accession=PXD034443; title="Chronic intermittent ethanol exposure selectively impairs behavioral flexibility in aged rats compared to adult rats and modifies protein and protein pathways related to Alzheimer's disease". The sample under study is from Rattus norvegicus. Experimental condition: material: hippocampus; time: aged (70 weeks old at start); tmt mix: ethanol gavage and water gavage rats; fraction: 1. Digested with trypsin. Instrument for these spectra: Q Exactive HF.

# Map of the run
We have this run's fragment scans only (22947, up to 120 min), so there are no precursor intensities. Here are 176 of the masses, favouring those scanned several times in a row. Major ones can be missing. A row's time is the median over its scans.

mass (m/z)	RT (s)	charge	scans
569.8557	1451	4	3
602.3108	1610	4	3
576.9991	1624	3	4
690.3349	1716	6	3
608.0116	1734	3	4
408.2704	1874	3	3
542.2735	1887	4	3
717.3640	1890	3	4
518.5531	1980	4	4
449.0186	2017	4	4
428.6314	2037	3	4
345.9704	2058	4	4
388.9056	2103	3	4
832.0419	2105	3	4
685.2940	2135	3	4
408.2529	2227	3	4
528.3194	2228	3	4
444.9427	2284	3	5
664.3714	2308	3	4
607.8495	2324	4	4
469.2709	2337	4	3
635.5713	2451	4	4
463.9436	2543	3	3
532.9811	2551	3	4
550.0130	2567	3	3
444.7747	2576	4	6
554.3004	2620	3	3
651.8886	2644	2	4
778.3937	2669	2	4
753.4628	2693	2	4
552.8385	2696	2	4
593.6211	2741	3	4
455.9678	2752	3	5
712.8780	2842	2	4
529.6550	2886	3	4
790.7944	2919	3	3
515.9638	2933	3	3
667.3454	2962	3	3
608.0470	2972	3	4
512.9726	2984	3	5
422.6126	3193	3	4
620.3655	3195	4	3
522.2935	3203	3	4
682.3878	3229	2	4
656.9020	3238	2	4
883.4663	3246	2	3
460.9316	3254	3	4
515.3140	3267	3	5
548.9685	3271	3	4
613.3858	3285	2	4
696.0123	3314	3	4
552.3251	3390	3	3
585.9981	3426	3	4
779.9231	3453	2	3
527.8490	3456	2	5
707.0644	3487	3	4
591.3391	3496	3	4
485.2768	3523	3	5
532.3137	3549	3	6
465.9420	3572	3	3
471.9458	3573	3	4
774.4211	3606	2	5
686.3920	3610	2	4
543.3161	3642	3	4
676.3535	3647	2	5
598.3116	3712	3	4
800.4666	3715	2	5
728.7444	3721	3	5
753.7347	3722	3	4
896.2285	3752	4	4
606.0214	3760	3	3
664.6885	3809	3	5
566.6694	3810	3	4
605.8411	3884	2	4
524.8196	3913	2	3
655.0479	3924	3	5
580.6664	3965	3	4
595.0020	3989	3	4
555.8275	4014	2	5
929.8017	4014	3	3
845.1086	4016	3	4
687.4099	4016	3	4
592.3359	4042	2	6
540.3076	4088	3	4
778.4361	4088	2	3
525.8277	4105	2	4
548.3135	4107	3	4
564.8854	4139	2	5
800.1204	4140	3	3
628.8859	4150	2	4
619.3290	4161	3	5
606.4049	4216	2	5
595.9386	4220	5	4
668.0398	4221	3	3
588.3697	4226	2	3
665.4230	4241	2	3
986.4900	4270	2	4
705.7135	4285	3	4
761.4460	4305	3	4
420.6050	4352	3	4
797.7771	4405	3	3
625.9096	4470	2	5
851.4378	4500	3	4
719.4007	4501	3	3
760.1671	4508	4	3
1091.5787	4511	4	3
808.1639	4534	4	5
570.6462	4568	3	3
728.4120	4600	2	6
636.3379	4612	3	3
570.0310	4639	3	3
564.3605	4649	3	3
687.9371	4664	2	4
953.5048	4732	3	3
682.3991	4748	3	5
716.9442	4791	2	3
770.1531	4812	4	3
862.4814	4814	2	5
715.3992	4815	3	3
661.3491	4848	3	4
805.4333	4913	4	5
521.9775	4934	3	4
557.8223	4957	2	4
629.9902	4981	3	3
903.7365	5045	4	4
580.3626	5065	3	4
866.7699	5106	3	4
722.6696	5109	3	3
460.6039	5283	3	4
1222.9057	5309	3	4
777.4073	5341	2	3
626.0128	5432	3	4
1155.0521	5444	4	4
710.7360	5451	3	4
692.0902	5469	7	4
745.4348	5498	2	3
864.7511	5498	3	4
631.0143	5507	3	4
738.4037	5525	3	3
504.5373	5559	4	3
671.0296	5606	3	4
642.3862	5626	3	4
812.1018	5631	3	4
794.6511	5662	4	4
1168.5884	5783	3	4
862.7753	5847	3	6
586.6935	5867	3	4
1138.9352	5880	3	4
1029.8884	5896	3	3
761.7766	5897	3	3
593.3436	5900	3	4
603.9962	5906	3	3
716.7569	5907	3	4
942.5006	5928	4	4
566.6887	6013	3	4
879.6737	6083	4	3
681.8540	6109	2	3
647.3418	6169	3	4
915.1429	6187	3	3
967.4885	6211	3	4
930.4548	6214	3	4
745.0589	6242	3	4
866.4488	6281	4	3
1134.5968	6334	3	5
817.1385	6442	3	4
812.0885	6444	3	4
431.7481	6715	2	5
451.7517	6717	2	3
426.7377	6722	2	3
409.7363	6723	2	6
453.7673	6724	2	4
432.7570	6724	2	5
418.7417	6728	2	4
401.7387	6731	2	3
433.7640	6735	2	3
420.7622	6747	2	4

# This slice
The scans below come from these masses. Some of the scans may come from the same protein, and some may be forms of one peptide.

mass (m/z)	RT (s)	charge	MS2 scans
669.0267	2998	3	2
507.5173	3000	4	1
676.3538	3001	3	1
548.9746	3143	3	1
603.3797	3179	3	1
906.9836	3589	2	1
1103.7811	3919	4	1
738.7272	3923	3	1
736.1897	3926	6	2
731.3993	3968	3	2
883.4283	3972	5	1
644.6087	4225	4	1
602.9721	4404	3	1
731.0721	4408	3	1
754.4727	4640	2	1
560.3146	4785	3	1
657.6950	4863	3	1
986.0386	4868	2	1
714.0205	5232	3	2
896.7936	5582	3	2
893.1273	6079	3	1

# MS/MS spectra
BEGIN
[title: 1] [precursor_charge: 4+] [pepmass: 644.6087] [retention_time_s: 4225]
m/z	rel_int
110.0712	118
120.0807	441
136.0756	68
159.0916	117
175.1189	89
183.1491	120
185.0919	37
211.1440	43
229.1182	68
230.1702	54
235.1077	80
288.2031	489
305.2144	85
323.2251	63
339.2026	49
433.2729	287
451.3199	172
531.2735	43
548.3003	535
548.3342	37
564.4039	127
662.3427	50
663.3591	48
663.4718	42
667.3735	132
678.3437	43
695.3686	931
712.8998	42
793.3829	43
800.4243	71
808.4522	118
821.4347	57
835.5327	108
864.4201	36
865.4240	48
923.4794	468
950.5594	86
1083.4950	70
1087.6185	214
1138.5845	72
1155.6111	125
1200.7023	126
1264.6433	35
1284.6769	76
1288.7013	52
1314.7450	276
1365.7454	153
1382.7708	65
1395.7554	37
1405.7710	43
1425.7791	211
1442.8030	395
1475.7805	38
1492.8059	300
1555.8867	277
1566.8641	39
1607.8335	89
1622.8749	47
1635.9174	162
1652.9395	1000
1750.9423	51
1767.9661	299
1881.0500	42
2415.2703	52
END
Fragment assignments: 175.1189 y1 | 288.2031 y2 | 835.5327 y4 | 950.5594 y5 | 1087.6185 y6 | 1200.7023 y7 | 1314.7450 y8 | 1442.8030 y9 | 1555.8867 y10 | 1652.9395 y11 | 1767.9661 y12 | 1881.0500 y13 | 433.2729 b1 | 548.3003 b2 | 695.3686 b3 | 808.4522 b4 | 923.4794 b5 | 1425.7791 y9-17 | 712.8998 y9-18^2 | 1635.9174 y11-17 | 1750.9423 y12-17 | 531.2735 b2-17 | 678.3437 b3-17 | 667.3735 a3 | 183.1491 int. PL-28 | 211.1440 int. PL | 229.1182 int. ID | 339.2026 int. PLQ | 548.3342 int. DK(tmtpro) | 663.3591 int. DK(tmtpro)D | 800.4243 int. HDK(tmtpro)D | 110.0712 Imm-H | 120.0807 Imm-F | 305.2144 tag ion
Assignment: (tmtpro)-QN(deam)FIDPLQNLHDK(tmtpro)DLR (99%)

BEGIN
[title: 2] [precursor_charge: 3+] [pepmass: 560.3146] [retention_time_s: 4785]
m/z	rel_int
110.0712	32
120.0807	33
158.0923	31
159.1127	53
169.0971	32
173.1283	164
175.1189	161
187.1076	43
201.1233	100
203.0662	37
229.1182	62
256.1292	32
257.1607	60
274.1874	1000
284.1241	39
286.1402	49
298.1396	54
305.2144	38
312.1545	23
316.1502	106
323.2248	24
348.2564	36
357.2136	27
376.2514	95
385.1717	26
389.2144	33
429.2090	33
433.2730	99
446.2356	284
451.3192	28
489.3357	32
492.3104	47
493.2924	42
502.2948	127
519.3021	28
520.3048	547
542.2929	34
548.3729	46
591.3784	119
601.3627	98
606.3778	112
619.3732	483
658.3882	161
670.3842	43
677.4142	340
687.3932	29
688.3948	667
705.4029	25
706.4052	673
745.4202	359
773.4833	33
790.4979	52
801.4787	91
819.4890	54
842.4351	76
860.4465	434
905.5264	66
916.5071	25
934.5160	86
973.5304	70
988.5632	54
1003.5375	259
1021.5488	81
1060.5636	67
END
Fragment assignments: 175.1189 y1 | 274.1874 y2 | 389.2144 y3 | 446.2356 y4 | 658.3882 y6 | 745.4202 y7 | 860.4465 y8 | 973.5304 y9 | 1060.5636 y10 | 376.2514 b1 | 433.2730 b2 | 520.3048 b3 | 619.3732 b4 | 706.4052 b5 | 819.4890 b6 | 934.5160 b7 | 1021.5488 b8 | 158.0923 y1-17 | 257.1607 y2-17 | 429.2090 y4-17 | 542.2929 y5-17 | 842.4351 y8-18 | 502.2948 b3-18 | 601.3627 b4-18 | 688.3948 b5-18 | 801.4787 b6-18 | 916.5071 b7-18 | 1003.5375 b8-18 | 348.2564 a1 | 492.3104 a3 | 591.3784 a4 | 159.1127 int. SV-28 | 169.0971 int. SV-18 | 173.1283 int. SL-28 | 187.1076 int. SV | 201.1233 int. SL | 203.0662 int. DS | 229.1182 int. LD | 286.1402 int. LGD | 298.1396 int. SLD-18 | 316.1502 int. SLD | 357.2136 int. SVLG | 305.2144 tag ion
Assignment: (tmtpro)-AGSVSLDSVLGDVR (99%)

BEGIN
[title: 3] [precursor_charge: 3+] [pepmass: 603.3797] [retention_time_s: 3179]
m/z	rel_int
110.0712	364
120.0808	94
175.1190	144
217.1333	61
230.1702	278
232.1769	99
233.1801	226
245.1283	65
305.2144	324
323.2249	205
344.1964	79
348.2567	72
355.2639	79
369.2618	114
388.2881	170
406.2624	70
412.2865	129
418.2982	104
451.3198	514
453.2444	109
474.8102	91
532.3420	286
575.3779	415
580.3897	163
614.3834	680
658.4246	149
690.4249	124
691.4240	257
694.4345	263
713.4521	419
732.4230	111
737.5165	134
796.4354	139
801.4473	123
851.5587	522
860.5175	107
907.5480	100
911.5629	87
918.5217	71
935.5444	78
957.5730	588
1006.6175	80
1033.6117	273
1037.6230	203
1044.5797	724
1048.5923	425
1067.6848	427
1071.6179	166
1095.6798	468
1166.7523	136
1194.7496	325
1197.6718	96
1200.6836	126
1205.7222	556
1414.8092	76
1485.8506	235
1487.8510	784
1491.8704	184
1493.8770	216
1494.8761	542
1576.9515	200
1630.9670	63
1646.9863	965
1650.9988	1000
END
Fragment assignments: 451.3198 y1 | 614.3834 y2 | 713.4521 y3 | 860.5175 y4 | 957.5730 y5 | 1071.6179 y6 | 737.5165 b1 | 369.2618 b1^2 | 851.5587 b2 | 474.8102 b3^2 | 1095.6798 b4 | 1194.7496 b5 | 1067.6848 a4 | 1166.7523 a5 | 344.1964 int. PFV | 120.0808 Imm-F | 305.2144 tag ion
Assignment: (tmtpro)-K(tmtpro)NPFVYK(tmtpro) (99%)

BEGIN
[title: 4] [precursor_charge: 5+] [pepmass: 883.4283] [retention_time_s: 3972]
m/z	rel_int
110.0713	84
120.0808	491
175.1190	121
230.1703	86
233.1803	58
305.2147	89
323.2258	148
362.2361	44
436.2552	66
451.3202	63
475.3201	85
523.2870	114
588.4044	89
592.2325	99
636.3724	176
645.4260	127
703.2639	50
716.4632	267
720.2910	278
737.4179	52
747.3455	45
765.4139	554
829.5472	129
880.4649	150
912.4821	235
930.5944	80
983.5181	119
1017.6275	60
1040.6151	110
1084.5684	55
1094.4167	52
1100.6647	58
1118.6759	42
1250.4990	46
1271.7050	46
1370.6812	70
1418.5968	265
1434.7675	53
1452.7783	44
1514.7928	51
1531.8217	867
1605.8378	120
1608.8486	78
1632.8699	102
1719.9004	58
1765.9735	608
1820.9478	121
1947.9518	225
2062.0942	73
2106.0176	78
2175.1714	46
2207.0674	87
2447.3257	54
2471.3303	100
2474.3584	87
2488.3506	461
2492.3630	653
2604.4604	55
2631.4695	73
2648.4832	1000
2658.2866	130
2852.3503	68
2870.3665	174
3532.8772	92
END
Fragment assignments: 175.1190 y1 | 592.2325 y4 | 720.2910 y5 | 1094.4167 y8 | 1250.4990 y10 | 1418.5968 y12 | 1947.9518 y14 | 2106.0176 y16 | 2207.0674 y17 | 2658.2866 y22 | 2870.3665 y24 | 436.2552 b1 | 523.2870 b2 | 636.3724 b3 | 765.4139 b4 | 912.4821 b5 | 983.5181 b6 | 1084.5684 b7 | 703.2639 y5-17 | 2852.3503 y24-18 | 737.4179 a4 | 110.0713 Imm-H | 120.0808 Imm-F | 305.2147 tag ion
Assignment: (tmtpro)-MSLEFATGDGTQPN(deam)GGLSHTGTPK(tmtpro)PAGVQMDQPC(cam)C(cam)R as its M+1 isotope (90%)

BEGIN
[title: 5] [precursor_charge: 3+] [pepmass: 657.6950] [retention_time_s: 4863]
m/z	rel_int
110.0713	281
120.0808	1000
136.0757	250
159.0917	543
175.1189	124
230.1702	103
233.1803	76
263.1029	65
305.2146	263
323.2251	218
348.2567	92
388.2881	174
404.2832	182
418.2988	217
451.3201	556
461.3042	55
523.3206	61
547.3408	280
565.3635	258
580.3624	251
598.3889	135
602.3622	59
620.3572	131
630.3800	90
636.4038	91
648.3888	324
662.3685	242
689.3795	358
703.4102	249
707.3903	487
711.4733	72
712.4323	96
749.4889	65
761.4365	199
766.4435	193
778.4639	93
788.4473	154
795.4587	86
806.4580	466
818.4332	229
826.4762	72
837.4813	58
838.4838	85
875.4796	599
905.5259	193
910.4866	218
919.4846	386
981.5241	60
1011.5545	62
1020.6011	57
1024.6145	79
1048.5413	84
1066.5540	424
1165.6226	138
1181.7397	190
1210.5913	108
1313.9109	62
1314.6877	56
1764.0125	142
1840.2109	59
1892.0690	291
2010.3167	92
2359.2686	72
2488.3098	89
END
Fragment assignments: 175.1189 y1 | 602.3622 y5 | 703.4102 y6 | 818.4332 y7 | 919.4846 y8 | 1066.5540 y9 | 1165.6226 y10 | 404.2832 b1 | 620.3572 b3 | 707.3903 b4 | 806.4580 b5 | 905.5259 b6 | 1048.5413 y9-18 | 689.3795 b4-18 | 788.4473 b5-18 | 778.4639 a5 | 120.0808 Imm-F | 305.2146 tag ion
Assignment: (tmtpro)-VSESVVFTDTNSILR (99%)
Probably co-isolated: (tmtpro)-VEEVNWAAWEK(tmtpro) [z=3] - 451.3201 y1 | 580.3624 y2 | 662.3685 b3 | 761.4365 b4 | 766.4435 y3 | 837.4813 y4 | 875.4796 b5

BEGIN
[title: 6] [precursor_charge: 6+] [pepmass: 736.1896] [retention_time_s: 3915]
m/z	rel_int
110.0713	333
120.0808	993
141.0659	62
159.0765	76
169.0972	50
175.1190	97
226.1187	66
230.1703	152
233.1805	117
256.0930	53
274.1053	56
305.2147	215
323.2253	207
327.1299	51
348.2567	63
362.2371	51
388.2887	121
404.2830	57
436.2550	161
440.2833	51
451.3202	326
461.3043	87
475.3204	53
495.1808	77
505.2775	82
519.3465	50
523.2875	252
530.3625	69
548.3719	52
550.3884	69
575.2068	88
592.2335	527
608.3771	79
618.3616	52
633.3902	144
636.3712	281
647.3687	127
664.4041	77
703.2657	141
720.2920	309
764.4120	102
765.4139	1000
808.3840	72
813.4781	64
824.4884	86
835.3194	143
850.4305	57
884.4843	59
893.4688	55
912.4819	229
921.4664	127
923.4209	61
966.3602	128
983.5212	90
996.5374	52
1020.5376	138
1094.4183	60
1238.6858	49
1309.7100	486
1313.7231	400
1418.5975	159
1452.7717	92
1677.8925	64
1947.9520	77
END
Fragment assignments: 175.1190 y1 | 495.1808 y3 | 592.2335 y4 | 720.2920 y5 | 835.3194 y6 | 966.3602 y7 | 1094.4183 y8 | 1418.5975 y12 | 1947.9520 y14 | 436.2550 b1 | 523.2875 b2 | 636.3712 b3 | 765.4139 b4 | 912.4819 b5 | 983.5212 b6 | 575.2068 y4-17 | 703.2657 y5-17 | 505.2775 b2-18 | 618.3616 b3-18 | 608.3771 a3 | 884.4843 a5 | 141.0659 int. TG-18 | 159.0765 int. TG | 169.0972 int. PA | 226.1187 int. QP | 256.0930 int. TGD-18 | 274.1053 int. TGD | 327.1299 int. PN(deam)GG | 530.3625 int. PK(tmtpro) | 110.0713 Imm-H | 120.0808 Imm-F | 305.2147 tag ion
Assignment: (tmtpro)-MSLEFATGDGTQPN(deam)GGLSHTGTPK(tmtpro)PAGVQMDQPC(cam)C(cam)R (85%)

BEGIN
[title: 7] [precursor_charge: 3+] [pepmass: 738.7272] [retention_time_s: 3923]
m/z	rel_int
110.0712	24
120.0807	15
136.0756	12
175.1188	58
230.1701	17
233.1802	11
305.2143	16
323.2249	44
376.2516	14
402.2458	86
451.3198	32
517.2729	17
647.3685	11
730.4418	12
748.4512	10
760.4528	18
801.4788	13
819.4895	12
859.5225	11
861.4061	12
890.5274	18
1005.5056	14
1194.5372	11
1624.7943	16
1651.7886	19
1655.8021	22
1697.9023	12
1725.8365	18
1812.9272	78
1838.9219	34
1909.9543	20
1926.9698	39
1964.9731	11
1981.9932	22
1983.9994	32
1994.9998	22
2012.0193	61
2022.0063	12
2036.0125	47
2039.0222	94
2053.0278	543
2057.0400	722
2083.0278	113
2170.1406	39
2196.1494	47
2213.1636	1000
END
Fragment assignments: 175.1188 y1 | 402.2458 y3 | 517.2729 y4 | 1624.7943 y15 | 1725.8365 y16 | 1838.9219 y17 | 376.2516 b1 | 748.4512 b5 | 819.4895 b6 | 890.5274 b7 | 1697.9023 b14 | 1812.9272 b15 | 1926.9698 b16 | 1194.5372 y10-17 | 730.4418 b5-18 | 801.4788 b6-18 | 1909.9543 b16-17 | 305.2143 tag ion
Assignment: (tmtpro)-ALTGTAALTVQSQEDNLR with a sodium ion in place of a proton (+21.982 Da); the site is not settled (40%)

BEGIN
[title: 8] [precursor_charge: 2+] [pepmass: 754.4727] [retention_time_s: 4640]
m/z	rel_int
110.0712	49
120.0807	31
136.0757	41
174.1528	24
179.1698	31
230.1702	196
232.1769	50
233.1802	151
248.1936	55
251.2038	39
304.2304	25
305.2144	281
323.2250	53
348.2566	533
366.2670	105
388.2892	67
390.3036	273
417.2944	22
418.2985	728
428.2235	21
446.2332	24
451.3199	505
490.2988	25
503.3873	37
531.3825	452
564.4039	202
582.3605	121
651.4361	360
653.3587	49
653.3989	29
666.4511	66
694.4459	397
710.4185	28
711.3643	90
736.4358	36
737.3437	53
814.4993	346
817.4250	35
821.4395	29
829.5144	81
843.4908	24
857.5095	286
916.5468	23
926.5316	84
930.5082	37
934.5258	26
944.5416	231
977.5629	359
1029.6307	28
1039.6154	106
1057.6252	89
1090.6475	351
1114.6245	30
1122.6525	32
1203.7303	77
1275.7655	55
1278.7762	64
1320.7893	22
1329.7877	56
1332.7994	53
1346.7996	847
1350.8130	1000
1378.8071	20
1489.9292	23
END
Fragment assignments: 451.3199 y1 | 564.4039 y2 | 651.4361 y3 | 814.4993 y4 | 977.5629 y5 | 1090.6475 y6 | 418.2985 b1 | 531.3825 b2 | 694.4459 b3 | 857.5095 b4 | 944.5416 b5 | 1057.6252 b6 | 926.5316 b5-18 | 1039.6154 b6-18 | 390.3036 a1 | 503.3873 a2 | 666.4511 a3 | 829.5144 a4 | 916.5468 a5 | 1029.6307 a6 | 136.0757 Imm-Y | 305.2144 tag ion
Assignment: (tmtpro)-IIYYSLK(tmtpro) (65%); (tmtpro)-IYIYSLK(tmtpro) (10%)
The peaks leave doubt about the order of one residue pair.

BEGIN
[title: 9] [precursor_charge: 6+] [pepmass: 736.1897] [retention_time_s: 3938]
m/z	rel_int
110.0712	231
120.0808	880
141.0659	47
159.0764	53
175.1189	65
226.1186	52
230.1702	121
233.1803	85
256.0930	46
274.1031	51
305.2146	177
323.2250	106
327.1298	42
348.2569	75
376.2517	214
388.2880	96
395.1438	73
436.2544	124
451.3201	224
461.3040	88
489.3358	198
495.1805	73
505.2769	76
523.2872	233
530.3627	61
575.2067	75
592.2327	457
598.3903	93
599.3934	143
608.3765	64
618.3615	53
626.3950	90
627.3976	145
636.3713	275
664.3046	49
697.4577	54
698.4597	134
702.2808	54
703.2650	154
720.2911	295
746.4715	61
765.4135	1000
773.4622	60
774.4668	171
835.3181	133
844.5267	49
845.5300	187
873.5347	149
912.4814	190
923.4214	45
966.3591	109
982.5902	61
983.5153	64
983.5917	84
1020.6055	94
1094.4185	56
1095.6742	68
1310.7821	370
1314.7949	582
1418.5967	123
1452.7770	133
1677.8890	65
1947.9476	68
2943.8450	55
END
Same precursor as scan 6 and at about the same time. Shared peaks include scan 6's y3, y4, y5, y6, y7, y8, y12 and y14.
Fragment assignments: 175.1189 y1 | 495.1805 y3 | 592.2327 y4 | 720.2911 y5 | 835.3181 y6 | 966.3591 y7 | 1094.4185 y8 | 1418.5967 y12 | 1947.9476 y14 | 436.2544 b1 | 523.2872 b2 | 636.3713 b3 | 765.4135 b4 | 912.4814 b5 | 983.5153 b6 | 575.2067 y4-17 | 703.2650 y5-17 | 505.2769 b2-18 | 618.3615 b3-18 | 608.3765 a3 | 141.0659 int. TG-18 | 159.0764 int. TG | 226.1186 int. QP | 256.0930 int. TGD-18 | 274.1031 int. TGD | 327.1298 int. PN(deam)GG | 530.3627 int. PK(tmtpro) | 110.0712 Imm-H | 120.0808 Imm-F | 305.2146 tag ion
Assignment: (tmtpro)-MSLEFATGDGTQPN(deam)GGLSHTGTPK(tmtpro)PAGVQMDQPC(cam)C(cam)R (85%)

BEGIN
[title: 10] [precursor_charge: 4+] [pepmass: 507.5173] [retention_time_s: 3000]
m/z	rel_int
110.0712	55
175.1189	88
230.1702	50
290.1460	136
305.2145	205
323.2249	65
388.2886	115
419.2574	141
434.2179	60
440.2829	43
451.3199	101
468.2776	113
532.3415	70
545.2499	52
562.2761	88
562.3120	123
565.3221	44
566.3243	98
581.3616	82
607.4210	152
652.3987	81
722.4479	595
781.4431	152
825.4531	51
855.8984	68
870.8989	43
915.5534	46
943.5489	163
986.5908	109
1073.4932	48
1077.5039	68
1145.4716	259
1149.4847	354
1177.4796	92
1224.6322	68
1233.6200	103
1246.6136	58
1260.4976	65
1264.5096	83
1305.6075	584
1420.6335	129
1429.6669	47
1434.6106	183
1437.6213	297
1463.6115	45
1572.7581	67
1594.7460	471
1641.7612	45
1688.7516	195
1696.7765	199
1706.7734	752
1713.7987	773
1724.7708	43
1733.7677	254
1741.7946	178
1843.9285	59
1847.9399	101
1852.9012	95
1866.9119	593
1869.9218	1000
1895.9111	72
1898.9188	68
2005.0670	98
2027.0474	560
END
Fragment assignments: 451.3199 y1 | 607.4210 y2 | 722.4479 y3 | 1246.6136 y8 | 468.2776 b1 | 581.3616 b2 | 652.3987 b3 | 781.4431 b4 | 1305.6075 b9 | 1420.6335 b10 | 1429.6669 y10-17 | 440.2829 a1 | 2027.0474 prec | 305.2145 tag ion
Assignment: (tmtpro)-YLAEVAC(cam)GDDRK(tmtpro) + a sodium ion in place of a proton (+21.982 Da) (site open) (90%)

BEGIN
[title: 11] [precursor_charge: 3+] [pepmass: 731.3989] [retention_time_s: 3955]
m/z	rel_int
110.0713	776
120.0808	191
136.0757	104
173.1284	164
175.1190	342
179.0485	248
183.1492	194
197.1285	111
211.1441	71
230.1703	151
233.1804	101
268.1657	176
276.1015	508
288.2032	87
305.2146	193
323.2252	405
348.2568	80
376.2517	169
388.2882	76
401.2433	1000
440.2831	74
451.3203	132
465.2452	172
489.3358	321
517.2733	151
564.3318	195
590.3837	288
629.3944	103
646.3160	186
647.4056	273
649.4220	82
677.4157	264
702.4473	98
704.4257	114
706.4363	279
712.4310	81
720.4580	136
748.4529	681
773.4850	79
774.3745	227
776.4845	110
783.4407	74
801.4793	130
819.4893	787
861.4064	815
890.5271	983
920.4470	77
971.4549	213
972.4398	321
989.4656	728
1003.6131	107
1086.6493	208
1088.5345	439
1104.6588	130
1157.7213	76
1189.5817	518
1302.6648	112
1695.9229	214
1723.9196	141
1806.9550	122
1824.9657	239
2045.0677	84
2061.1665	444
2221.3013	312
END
Fragment assignments: 175.1190 y1 | 288.2032 y2 | 517.2733 y4 | 646.3160 y5 | 774.3745 y6 | 861.4064 y7 | 989.4656 y8 | 1088.5345 y9 | 1189.5817 y10 | 1302.6648 y11 | 376.2517 b1 | 489.3358 b2 | 590.3837 b3 | 647.4056 b4 | 748.4529 b5 | 819.4893 b6 | 890.5271 b7 | 1003.6131 b8 | 1104.6588 b9 | 971.4549 y8-18 | 972.4398 y8-17 | 629.3944 b4-18 | 801.4793 b6-18 | 1086.6493 b9-18 | 348.2568 a1 | 720.4580 a5 | 305.2146 tag ion
Assignment: (tmtpro)-ALTGTAALTVQSQEDNLR (99%)

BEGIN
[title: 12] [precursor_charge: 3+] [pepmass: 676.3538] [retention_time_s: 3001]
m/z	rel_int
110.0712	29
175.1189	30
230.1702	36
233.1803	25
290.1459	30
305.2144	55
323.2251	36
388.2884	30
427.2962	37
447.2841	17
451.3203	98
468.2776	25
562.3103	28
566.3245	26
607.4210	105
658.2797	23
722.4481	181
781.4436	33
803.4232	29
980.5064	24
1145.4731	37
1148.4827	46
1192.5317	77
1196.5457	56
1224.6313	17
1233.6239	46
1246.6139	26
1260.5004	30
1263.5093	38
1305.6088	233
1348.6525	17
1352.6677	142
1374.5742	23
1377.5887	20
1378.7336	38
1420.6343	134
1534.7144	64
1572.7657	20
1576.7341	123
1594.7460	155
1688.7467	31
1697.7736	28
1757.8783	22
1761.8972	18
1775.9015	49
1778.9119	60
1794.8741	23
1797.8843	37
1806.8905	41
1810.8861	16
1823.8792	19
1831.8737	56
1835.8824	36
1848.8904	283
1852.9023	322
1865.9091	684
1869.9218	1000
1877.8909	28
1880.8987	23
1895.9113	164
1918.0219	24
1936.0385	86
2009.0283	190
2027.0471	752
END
Fragment assignments: 451.3203 y1 | 607.4210 y2 | 722.4481 y3 | 1246.6139 y8 | 468.2776 b1 | 781.4436 b4 | 1305.6088 b9 | 1420.6343 b10 | 1576.7341 b11 | 2027.0471 prec | 305.2144 tag ion
Assignment: (tmtpro)-YLAEVAC(cam)GDDRK(tmtpro) with a sodium ion in place of a proton (+21.982 Da) (unlocalised) (30%)

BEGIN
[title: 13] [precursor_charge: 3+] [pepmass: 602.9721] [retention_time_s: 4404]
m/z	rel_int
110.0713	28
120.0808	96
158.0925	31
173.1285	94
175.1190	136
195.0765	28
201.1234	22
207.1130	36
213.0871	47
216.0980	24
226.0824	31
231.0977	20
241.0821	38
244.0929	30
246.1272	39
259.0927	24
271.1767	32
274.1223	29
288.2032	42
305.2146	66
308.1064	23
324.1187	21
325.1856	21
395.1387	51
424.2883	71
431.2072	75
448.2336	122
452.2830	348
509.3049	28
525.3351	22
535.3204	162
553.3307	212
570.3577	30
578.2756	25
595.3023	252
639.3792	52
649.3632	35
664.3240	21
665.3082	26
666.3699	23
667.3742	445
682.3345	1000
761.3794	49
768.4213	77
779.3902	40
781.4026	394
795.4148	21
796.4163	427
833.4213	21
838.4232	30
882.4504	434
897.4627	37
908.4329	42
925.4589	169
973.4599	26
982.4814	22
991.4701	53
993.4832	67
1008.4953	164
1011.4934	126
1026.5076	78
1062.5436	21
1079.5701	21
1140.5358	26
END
Fragment assignments: 175.1190 y1 | 288.2032 y2 | 448.2336 y3 | 595.3023 y4 | 682.3345 y5 | 781.4026 y6 | 882.4504 y7 | 1011.4934 y8 | 1140.5358 y9 | 452.2830 b1 | 553.3307 b2 | 667.3742 b3 | 796.4163 b4 | 925.4589 b5 | 1026.5076 b6 | 158.0925 y1-17 | 271.1767 y2-17 | 431.2072 y3-17 | 578.2756 y4-17 | 664.3240 y5-18 | 665.3082 y5-17 | 993.4832 y8-18 | 535.3204 b2-18 | 649.3632 b3-18 | 779.3902 b4-17 | 908.4329 b5-17 | 1008.4953 b6-18 | 424.2883 a1 | 525.3351 a2 | 639.3792 a3 | 768.4213 a4 | 897.4627 a5 | 173.1285 int. TV-28 | 201.1234 int. TV | 213.0871 int. ET-18 | 216.0980 int. TN | 226.0824 int. NE-18 | 231.0977 int. ET | 241.0821 int. EE-18 | 244.0929 int. NE | 246.1272 int. C(cam)L-28 | 259.0927 int. EE | 274.1223 int. C(cam)L | 308.1064 int. FC(cam) | 395.1387 int. SFC(cam) | 120.0808 Imm-F | 305.2146 tag ion
Assignment: (tmtpro)-FTNEETVSFC(cam)LR (99%)

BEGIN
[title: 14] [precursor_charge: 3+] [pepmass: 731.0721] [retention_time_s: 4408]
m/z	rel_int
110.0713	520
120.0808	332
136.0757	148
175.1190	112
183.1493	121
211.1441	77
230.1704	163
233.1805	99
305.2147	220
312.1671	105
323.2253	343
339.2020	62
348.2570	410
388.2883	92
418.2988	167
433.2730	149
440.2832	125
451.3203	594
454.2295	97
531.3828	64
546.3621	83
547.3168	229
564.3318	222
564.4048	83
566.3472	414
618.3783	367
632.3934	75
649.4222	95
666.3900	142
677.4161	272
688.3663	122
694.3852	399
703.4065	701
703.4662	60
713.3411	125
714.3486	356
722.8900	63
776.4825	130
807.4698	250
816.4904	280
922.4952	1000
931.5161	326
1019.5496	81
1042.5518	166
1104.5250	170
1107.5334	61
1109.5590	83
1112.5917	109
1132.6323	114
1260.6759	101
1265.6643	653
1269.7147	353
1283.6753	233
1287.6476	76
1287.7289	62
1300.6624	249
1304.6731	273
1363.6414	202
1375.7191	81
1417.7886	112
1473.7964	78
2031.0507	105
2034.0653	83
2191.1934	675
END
Against scan 1, the neutral mass is about 384.21 Da lighter. Recurring here: that scan's b1. Shifted by that mass: scan 1's y4 to 451.3203 (y1 here), y5 to 566.3472 (y2 here), y6 to 703.4065 (y3 here), y7 to 816.4904 (y4 here).
Fragment assignments: 451.3203 y1 | 566.3472 y2 | 703.4065 y3 | 816.4904 y4 | 931.5161 y5 | 1269.7147 y8 | 433.2730 b1 | 547.3168 b2 | 694.3852 b3 | 807.4698 b4 | 922.4952 b5 | 1019.5496 b6 | 1132.6323 b7 | 1375.7191 b9 | 1042.5518 y6-17 | 666.3900 a3 | 2191.1934 prec | 183.1493 int. PL-28 | 211.1441 int. PL | 339.2020 int. PLQ | 454.2295 int. DPLQ | 110.0713 Imm-H | 120.0808 Imm-F | 305.2147 tag ion
Assignment: (tmtpro)-QNFIDPLQN(deam)LHDK(tmtpro) (99%)

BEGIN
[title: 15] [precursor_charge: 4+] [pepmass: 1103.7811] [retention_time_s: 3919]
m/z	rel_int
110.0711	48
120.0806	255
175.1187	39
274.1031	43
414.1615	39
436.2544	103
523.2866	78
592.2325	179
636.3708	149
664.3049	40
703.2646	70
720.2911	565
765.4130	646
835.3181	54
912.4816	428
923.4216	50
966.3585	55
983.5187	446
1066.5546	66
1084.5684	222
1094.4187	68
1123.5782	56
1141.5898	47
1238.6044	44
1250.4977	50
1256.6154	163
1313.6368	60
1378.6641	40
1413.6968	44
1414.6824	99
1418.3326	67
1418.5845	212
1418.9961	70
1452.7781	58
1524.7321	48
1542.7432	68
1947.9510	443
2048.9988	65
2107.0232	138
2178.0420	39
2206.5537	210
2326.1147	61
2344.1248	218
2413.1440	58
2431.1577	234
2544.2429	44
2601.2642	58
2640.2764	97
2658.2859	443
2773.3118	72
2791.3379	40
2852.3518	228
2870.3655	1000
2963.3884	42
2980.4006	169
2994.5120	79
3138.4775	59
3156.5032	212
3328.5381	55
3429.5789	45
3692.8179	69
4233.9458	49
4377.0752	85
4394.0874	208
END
The same neutral mass as scan 9, in a different charge state and at about the same time. Recurring here: that scan's y1, y4, y5, y6, y7, y8, y12 and y14.
Fragment assignments: 175.1187 y1 | 592.2325 y4 | 720.2911 y5 | 835.3181 y6 | 966.3585 y7 | 1094.4187 y8 | 1250.4977 y10 | 1418.5845 y12 | 1947.9510 y14 | 2048.9988 y15 | 2344.1248 y18 | 2431.1577 y19 | 2544.2429 y20 | 2601.2642 y21 | 2658.2859 y22 | 2773.3118 y23 | 2870.3655 y24 | 3156.5032 y27 | 3328.5381 y29 | 3429.5789 y30 | 436.2544 b1 | 523.2866 b2 | 636.3708 b3 | 765.4130 b4 | 912.4816 b5 | 983.5187 b6 | 1084.5684 b7 | 1141.5898 b8 | 1256.6154 b9 | 1313.6368 b10 | 1414.6824 b11 | 1542.7432 b12 | 2994.5120 b24 | 3692.8179 b31 | 703.2646 y5-17 | 2326.1147 y18-18 | 2413.1440 y19-18 | 2640.2764 y22-18 | 2852.3518 y24-18 | 2980.4006 y25-18 | 3138.4775 y27-18 | 1066.5546 b7-18 | 1123.5782 b8-18 | 1238.6044 b9-18 | 1524.7321 b12-18 | 2206.5537 prec^2 | 274.1031 int. TGD | 110.0711 Imm-H | 120.0806 Imm-F
Assignment: (tmtpro)-MSLEFATGDGTQPN(deam)GGLSHTGTPK(tmtpro)PAGVQMDQPC(cam)C(cam)R (99%)

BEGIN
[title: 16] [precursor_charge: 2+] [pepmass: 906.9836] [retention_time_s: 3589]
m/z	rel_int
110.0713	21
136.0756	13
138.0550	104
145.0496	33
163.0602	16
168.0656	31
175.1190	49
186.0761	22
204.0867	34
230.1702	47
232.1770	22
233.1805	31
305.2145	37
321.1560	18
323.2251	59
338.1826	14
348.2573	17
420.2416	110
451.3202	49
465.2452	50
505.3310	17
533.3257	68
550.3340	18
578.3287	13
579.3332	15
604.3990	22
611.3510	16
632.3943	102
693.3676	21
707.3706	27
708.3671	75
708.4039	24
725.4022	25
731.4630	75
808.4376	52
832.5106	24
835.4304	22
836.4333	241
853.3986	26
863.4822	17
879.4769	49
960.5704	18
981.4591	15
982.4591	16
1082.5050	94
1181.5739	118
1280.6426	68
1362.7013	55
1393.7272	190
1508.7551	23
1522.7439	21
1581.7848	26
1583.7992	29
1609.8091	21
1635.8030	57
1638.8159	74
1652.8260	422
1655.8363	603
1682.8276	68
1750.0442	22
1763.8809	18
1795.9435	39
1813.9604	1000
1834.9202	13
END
Fragment assignments: 175.1190 y1 | 338.1826 y2 | 693.3676 y6 | 853.3986 y7 | 981.4591 y8 | 1082.5050 y9 | 1181.5739 y10 | 1280.6426 y11 | 1393.7272 y12 | 420.2416 b1 | 533.3257 b2 | 632.3943 b3 | 731.4630 b4 | 832.5106 b5 | 960.5704 b6 | 1362.7013 b10 | 321.1560 y2-17 | 505.3310 a2 | 604.3990 a3 | 136.0756 Imm-Y | 305.2145 tag ion | 982.4591 y8 iso1
Assignment: (tmtpro)-DLVVTQC(cam)GNAIYR (99%)

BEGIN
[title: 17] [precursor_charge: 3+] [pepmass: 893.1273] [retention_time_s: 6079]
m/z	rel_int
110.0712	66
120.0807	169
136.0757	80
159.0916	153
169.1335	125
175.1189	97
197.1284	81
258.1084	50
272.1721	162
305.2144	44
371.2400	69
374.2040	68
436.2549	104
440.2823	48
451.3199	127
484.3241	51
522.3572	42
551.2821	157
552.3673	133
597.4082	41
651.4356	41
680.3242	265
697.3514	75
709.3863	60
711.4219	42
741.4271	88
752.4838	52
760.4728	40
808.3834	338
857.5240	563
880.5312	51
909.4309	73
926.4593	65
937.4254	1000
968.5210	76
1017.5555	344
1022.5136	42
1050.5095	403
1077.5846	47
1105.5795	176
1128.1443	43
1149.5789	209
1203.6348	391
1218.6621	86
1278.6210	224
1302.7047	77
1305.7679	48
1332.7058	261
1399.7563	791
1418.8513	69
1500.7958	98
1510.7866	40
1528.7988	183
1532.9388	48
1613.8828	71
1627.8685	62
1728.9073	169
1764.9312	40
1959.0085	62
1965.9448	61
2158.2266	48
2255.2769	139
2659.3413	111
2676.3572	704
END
Fragment assignments: 175.1189 y1 | 272.1721 y2 | 371.2400 y3 | 484.3241 y4 | 597.4082 y5 | 760.4728 y6 | 857.5240 y7 | 1017.5555 y8 | 1203.6348 y9 | 1302.7047 y10 | 1399.7563 y11 | 1528.7988 y12 | 1627.8685 y13 | 436.2549 b1 | 551.2821 b2 | 680.3242 b3 | 808.3834 b4 | 937.4254 b5 | 1050.5095 b6 | 1149.5789 b7 | 1278.6210 b8 | 1510.7866 y12-18 | 909.4309 a5 | 1022.5136 a6 | 169.1335 int. PV-28 | 197.1284 int. PV | 258.1084 int. EQ | 136.0757 Imm-Y | 159.0916 Imm-W | 305.2144 tag ion
Assignment: (tmtpro)-MDEQELVEPVWC(cam)PYLLVPR (99%)

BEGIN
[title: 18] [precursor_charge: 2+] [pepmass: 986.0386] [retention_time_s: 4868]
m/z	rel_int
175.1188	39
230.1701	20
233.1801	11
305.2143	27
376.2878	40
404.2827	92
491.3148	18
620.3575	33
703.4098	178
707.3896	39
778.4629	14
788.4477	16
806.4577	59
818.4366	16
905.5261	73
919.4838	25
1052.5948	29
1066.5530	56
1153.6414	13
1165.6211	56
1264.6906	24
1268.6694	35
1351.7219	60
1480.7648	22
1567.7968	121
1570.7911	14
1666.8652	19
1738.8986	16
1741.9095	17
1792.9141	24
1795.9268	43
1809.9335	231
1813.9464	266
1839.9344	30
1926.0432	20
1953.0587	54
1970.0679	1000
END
Same neutral mass as scan 5, in a different charge state and at about the same time. Recurring here: that scan's b5, b6, y1, y6, y7, y8, y9 and y10.
Fragment assignments: 175.1188 y1 | 703.4098 y6 | 818.4366 y7 | 919.4838 y8 | 1066.5530 y9 | 1165.6211 y10 | 1264.6906 y11 | 1351.7219 y12 | 1480.7648 y13 | 1567.7968 y14 | 404.2827 b1 | 491.3148 b2 | 620.3575 b3 | 707.3896 b4 | 806.4577 b5 | 905.5261 b6 | 1052.5948 b7 | 1153.6414 b8 | 1268.6694 b9 | 1570.7911 b12 | 788.4477 b5-18 | 376.2878 a1 | 778.4629 a5 | 305.2143 tag ion
Assignment: (tmtpro)-VSESVVFTDTNSILR (99%)

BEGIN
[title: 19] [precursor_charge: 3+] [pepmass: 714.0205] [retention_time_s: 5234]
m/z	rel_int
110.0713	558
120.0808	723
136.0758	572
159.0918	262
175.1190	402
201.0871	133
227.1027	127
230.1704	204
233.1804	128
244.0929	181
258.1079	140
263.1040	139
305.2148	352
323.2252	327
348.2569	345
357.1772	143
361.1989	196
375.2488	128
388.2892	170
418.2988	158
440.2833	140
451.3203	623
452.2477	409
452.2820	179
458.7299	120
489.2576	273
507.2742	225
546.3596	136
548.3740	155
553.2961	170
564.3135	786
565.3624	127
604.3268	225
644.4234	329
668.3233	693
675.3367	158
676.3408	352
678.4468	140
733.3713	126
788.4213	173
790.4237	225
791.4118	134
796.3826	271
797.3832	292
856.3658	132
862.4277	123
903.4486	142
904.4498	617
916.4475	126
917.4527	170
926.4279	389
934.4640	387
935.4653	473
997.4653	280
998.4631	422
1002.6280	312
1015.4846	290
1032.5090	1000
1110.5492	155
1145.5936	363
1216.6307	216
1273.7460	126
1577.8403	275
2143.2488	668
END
Fragment assignments: 175.1190 y1 | 361.1989 y2 | 489.2576 y3 | 675.3367 y4 | 788.4213 y5 | 903.4486 y6 | 452.2477 b1 | 553.2961 b2 | 668.3233 b3 | 796.3826 b4 | 604.3268 b3-64 | 159.0918 Imm-W | 305.2148 tag ion
Assignment: (tmtpro)-M(ox)TDQEAIQDLWQWR (99%)

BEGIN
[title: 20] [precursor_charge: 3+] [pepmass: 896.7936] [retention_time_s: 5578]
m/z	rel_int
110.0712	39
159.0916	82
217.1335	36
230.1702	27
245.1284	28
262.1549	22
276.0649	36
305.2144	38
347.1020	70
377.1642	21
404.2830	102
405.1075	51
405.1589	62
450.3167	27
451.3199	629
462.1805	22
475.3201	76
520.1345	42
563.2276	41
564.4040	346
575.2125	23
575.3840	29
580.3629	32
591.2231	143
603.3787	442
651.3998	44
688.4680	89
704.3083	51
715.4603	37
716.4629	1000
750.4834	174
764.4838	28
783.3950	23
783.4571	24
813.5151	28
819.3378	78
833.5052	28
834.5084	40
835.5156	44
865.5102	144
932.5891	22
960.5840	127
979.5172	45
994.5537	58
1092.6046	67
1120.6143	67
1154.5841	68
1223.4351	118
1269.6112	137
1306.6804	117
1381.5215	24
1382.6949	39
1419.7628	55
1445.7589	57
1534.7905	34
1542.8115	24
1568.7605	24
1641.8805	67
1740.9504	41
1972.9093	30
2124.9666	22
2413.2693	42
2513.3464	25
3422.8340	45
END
Fragment assignments: 451.3199 y1 | 564.4040 y2 | 750.4834 y3 | 865.5102 y4 | 994.5537 y5 | 1154.5841 y6 | 1269.6112 y7 | 1382.6949 y8 | 1568.7605 y10 | 1972.9093 y13 | 404.2830 b1 | 475.3201 b2 | 603.3787 b3 | 716.4629 b4 | 813.5151 b5 | 960.5840 b6 | 1120.6143 b7 | 1306.6804 b9 | 1419.7628 b10 | 1534.7905 b11 | 2124.9666 b15 | 575.3840 a3 | 688.4680 a4 | 932.5891 a6 | 217.1335 int. PF-28 | 245.1284 int. PF | 276.0649 int. DC(cam) | 347.1020 int. C(cam)GE | 405.1075 int. DC(cam)E | 405.1589 int. PFC(cam) | 462.1805 int. PFC(cam)G | 520.1345 int. DC(cam)ED | 591.2231 int. PFC(cam)GE | 704.3083 int. PFC(cam)GEI | 159.0916 Imm-W | 305.2144 tag ion
Assignment: (tmtpro)-VAQIPFC(cam)GEIDC(cam)EDWIK(tmtpro) (99%)

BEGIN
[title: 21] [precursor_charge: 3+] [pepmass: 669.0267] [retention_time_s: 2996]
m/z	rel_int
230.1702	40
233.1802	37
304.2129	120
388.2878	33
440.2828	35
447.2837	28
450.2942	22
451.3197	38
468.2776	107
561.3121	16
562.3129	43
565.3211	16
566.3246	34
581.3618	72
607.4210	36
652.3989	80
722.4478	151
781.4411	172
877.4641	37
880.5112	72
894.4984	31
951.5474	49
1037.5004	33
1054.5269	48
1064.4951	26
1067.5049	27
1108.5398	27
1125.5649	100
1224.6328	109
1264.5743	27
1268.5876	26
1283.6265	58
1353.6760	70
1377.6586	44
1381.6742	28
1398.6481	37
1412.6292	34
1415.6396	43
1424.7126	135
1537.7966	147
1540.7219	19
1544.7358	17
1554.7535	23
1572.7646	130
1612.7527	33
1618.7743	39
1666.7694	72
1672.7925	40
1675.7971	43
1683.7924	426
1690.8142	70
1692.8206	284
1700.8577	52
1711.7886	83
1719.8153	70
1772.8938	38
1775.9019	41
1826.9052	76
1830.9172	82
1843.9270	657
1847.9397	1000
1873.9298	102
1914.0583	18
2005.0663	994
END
Compared with scan 10, the neutral mass is about 21.98 Da lighter. Shared peaks include scan 10's b1, b2, b3, b4, y1, y2 and y3. Shifted by that mass: that scan's b9 to 1283.6265, b10 to 1398.6481, y8 to 1224.6328.
Fragment assignments: 451.3197 y1 | 607.4210 y2 | 304.2129 y2^2 | 722.4478 y3 | 894.4984 y5 | 1054.5269 y6 | 1125.5649 y7 | 1224.6328 y8 | 1353.6760 y9 | 1424.7126 y10 | 1537.7966 y11 | 468.2776 b1 | 581.3618 b2 | 652.3989 b3 | 781.4411 b4 | 880.5112 b5 | 951.5474 b6 | 1283.6265 b9 | 1398.6481 b10 | 1554.7535 b11 | 877.4641 y5-17 | 1037.5004 y6-17 | 1108.5398 y7-17 | 440.2828 a1 | 2005.0663 prec
Assignment: (tmtpro)-YLAEVAC(cam)GDDRK(tmtpro) (99%)

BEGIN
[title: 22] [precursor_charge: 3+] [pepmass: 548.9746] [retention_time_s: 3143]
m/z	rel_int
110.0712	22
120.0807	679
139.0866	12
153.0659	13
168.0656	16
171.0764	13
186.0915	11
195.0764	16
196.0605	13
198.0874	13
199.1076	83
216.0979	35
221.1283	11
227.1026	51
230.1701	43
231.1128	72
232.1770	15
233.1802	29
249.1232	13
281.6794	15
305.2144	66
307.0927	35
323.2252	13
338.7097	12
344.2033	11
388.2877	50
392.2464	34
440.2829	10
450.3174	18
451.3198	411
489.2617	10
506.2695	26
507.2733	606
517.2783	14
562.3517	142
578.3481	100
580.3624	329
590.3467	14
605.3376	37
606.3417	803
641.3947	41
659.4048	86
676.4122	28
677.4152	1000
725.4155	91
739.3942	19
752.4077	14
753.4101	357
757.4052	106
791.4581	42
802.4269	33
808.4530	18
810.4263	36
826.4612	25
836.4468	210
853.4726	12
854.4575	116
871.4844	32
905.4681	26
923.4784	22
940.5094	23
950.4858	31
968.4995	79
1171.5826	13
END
Fragment assignments: 451.3198 y1 | 580.3624 y2 | 677.4152 y3 | 791.4581 y4 | 392.2464 b1 | 507.2733 b2 | 606.3417 b3 | 753.4101 b4 | 854.4575 b5 | 968.4995 b6 | 562.3517 y2-18 | 281.6794 y2-18^2 | 659.4048 y3-18 | 489.2617 b2-18 | 836.4468 b5-18 | 950.4858 b6-18 | 578.3481 a3 | 725.4155 a4 | 826.4612 a5 | 940.5094 a6 | 198.0874 int. TN-18 | 199.1076 int. PE-28 | 216.0979 int. TN | 221.1283 int. FT-28 | 227.1026 int. PE | 231.1128 int. FT-18 | 249.1232 int. FT | 120.0807 Imm-F | 305.2144 tag ion
Assignment: (tmtpro)-SDVFTNPEK(tmtpro) (99%)

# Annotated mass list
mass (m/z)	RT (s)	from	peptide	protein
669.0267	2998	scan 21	(tmtpro)-YLAEVAC(cam)GDDRK(tmtpro)	Ywhaq
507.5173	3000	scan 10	(tmtpro)-YLAEVAC(cam)GDDRK(tmtpro) with a sodium ion in place of a proton (+21.982 Da); the site is not settled	Ywhaq
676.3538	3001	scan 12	(tmtpro)-YLAEVAC(cam)GDDRK(tmtpro) and a sodium ion in place of a proton (+21.982 Da), position not fixed by the fragments (only a guess)	Ywhaq, if the peptide is right
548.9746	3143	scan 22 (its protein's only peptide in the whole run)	(tmtpro)-SDVFTNPEK(tmtpro)	Exoc5 (rests on one peptide)
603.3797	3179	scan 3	(tmtpro)-K(tmtpro)NPFVYK(tmtpro)	Gucy1b1
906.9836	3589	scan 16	(tmtpro)-DLVVTQC(cam)GNAIYR	Gucy1b1
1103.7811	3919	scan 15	(tmtpro)-MSLEFATGDGTQPN(deam)GGLSHTGTPK(tmtpro)PAGVQMDQPC(cam)C(cam)R	Sh3gl2
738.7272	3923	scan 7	(tmtpro)-ALTGTAALTVQSQEDNLR with a sodium ion in place of a proton (+21.982 Da); the site is not settled (only a guess)	Lta4h, if the peptide is right
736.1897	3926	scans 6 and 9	(tmtpro)-MSLEFATGDGTQPN(deam)GGLSHTGTPK(tmtpro)PAGVQMDQPC(cam)C(cam)R	Sh3gl2
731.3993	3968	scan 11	(tmtpro)-ALTGTAALTVQSQEDNLR	Lta4h
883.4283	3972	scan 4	(tmtpro)-MSLEFATGDGTQPN(deam)GGLSHTGTPK(tmtpro)PAGVQMDQPC(cam)C(cam)R as its M+1 isotope	Sh3gl2
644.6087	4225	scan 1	(tmtpro)-QN(deam)FIDPLQNLHDK(tmtpro)DLR	Sh3gl2
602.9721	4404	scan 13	(tmtpro)-FTNEETVSFC(cam)LR	Cyrib
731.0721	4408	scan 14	(tmtpro)-QNFIDPLQN(deam)LHDK(tmtpro)	Sh3gl2
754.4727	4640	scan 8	(tmtpro)-IIYYSLK(tmtpro) (uncertain)	-
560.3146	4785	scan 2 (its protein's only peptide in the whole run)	(tmtpro)-AGSVSLDSVLGDVR	Fmnl1 (rests on one peptide)
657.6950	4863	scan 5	(tmtpro)-VSESVVFTDTNSILR	Eprs1
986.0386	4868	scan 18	(tmtpro)-VSESVVFTDTNSILR	Eprs1
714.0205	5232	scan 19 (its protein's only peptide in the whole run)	(tmtpro)-M(ox)TDQEAIQDLWQWR	Npm1 (rests on one peptide)
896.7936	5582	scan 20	(tmtpro)-VAQIPFC(cam)GEIDC(cam)EDWIK(tmtpro)	Eprs1
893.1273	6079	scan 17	(tmtpro)-MDEQELVEPVWC(cam)PYLLVPR	Wdr11

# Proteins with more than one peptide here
- Scans 1, 4, 6, 9, 14 and 15: 3 peptides of Endophilin-A1 (Sh3gl2, O35179). These scans cover residues 137-152 and 261-296 of its 352 residues.
- Scans 3 and 16: 2 peptides of Guanylate cyclase soluble subunit beta-1 (Gucy1b1, P20595). These scans cover residues 226-238 and 465-471 of its 619 residues.
- Scans 5, 18 and 20: 2 peptides of Bifunctional glutamate/proline--tRNA ligase (Eprs1, A0A8I6GJ92). These scans cover residues 42-56 and 1449-1465 of its 1519 residues.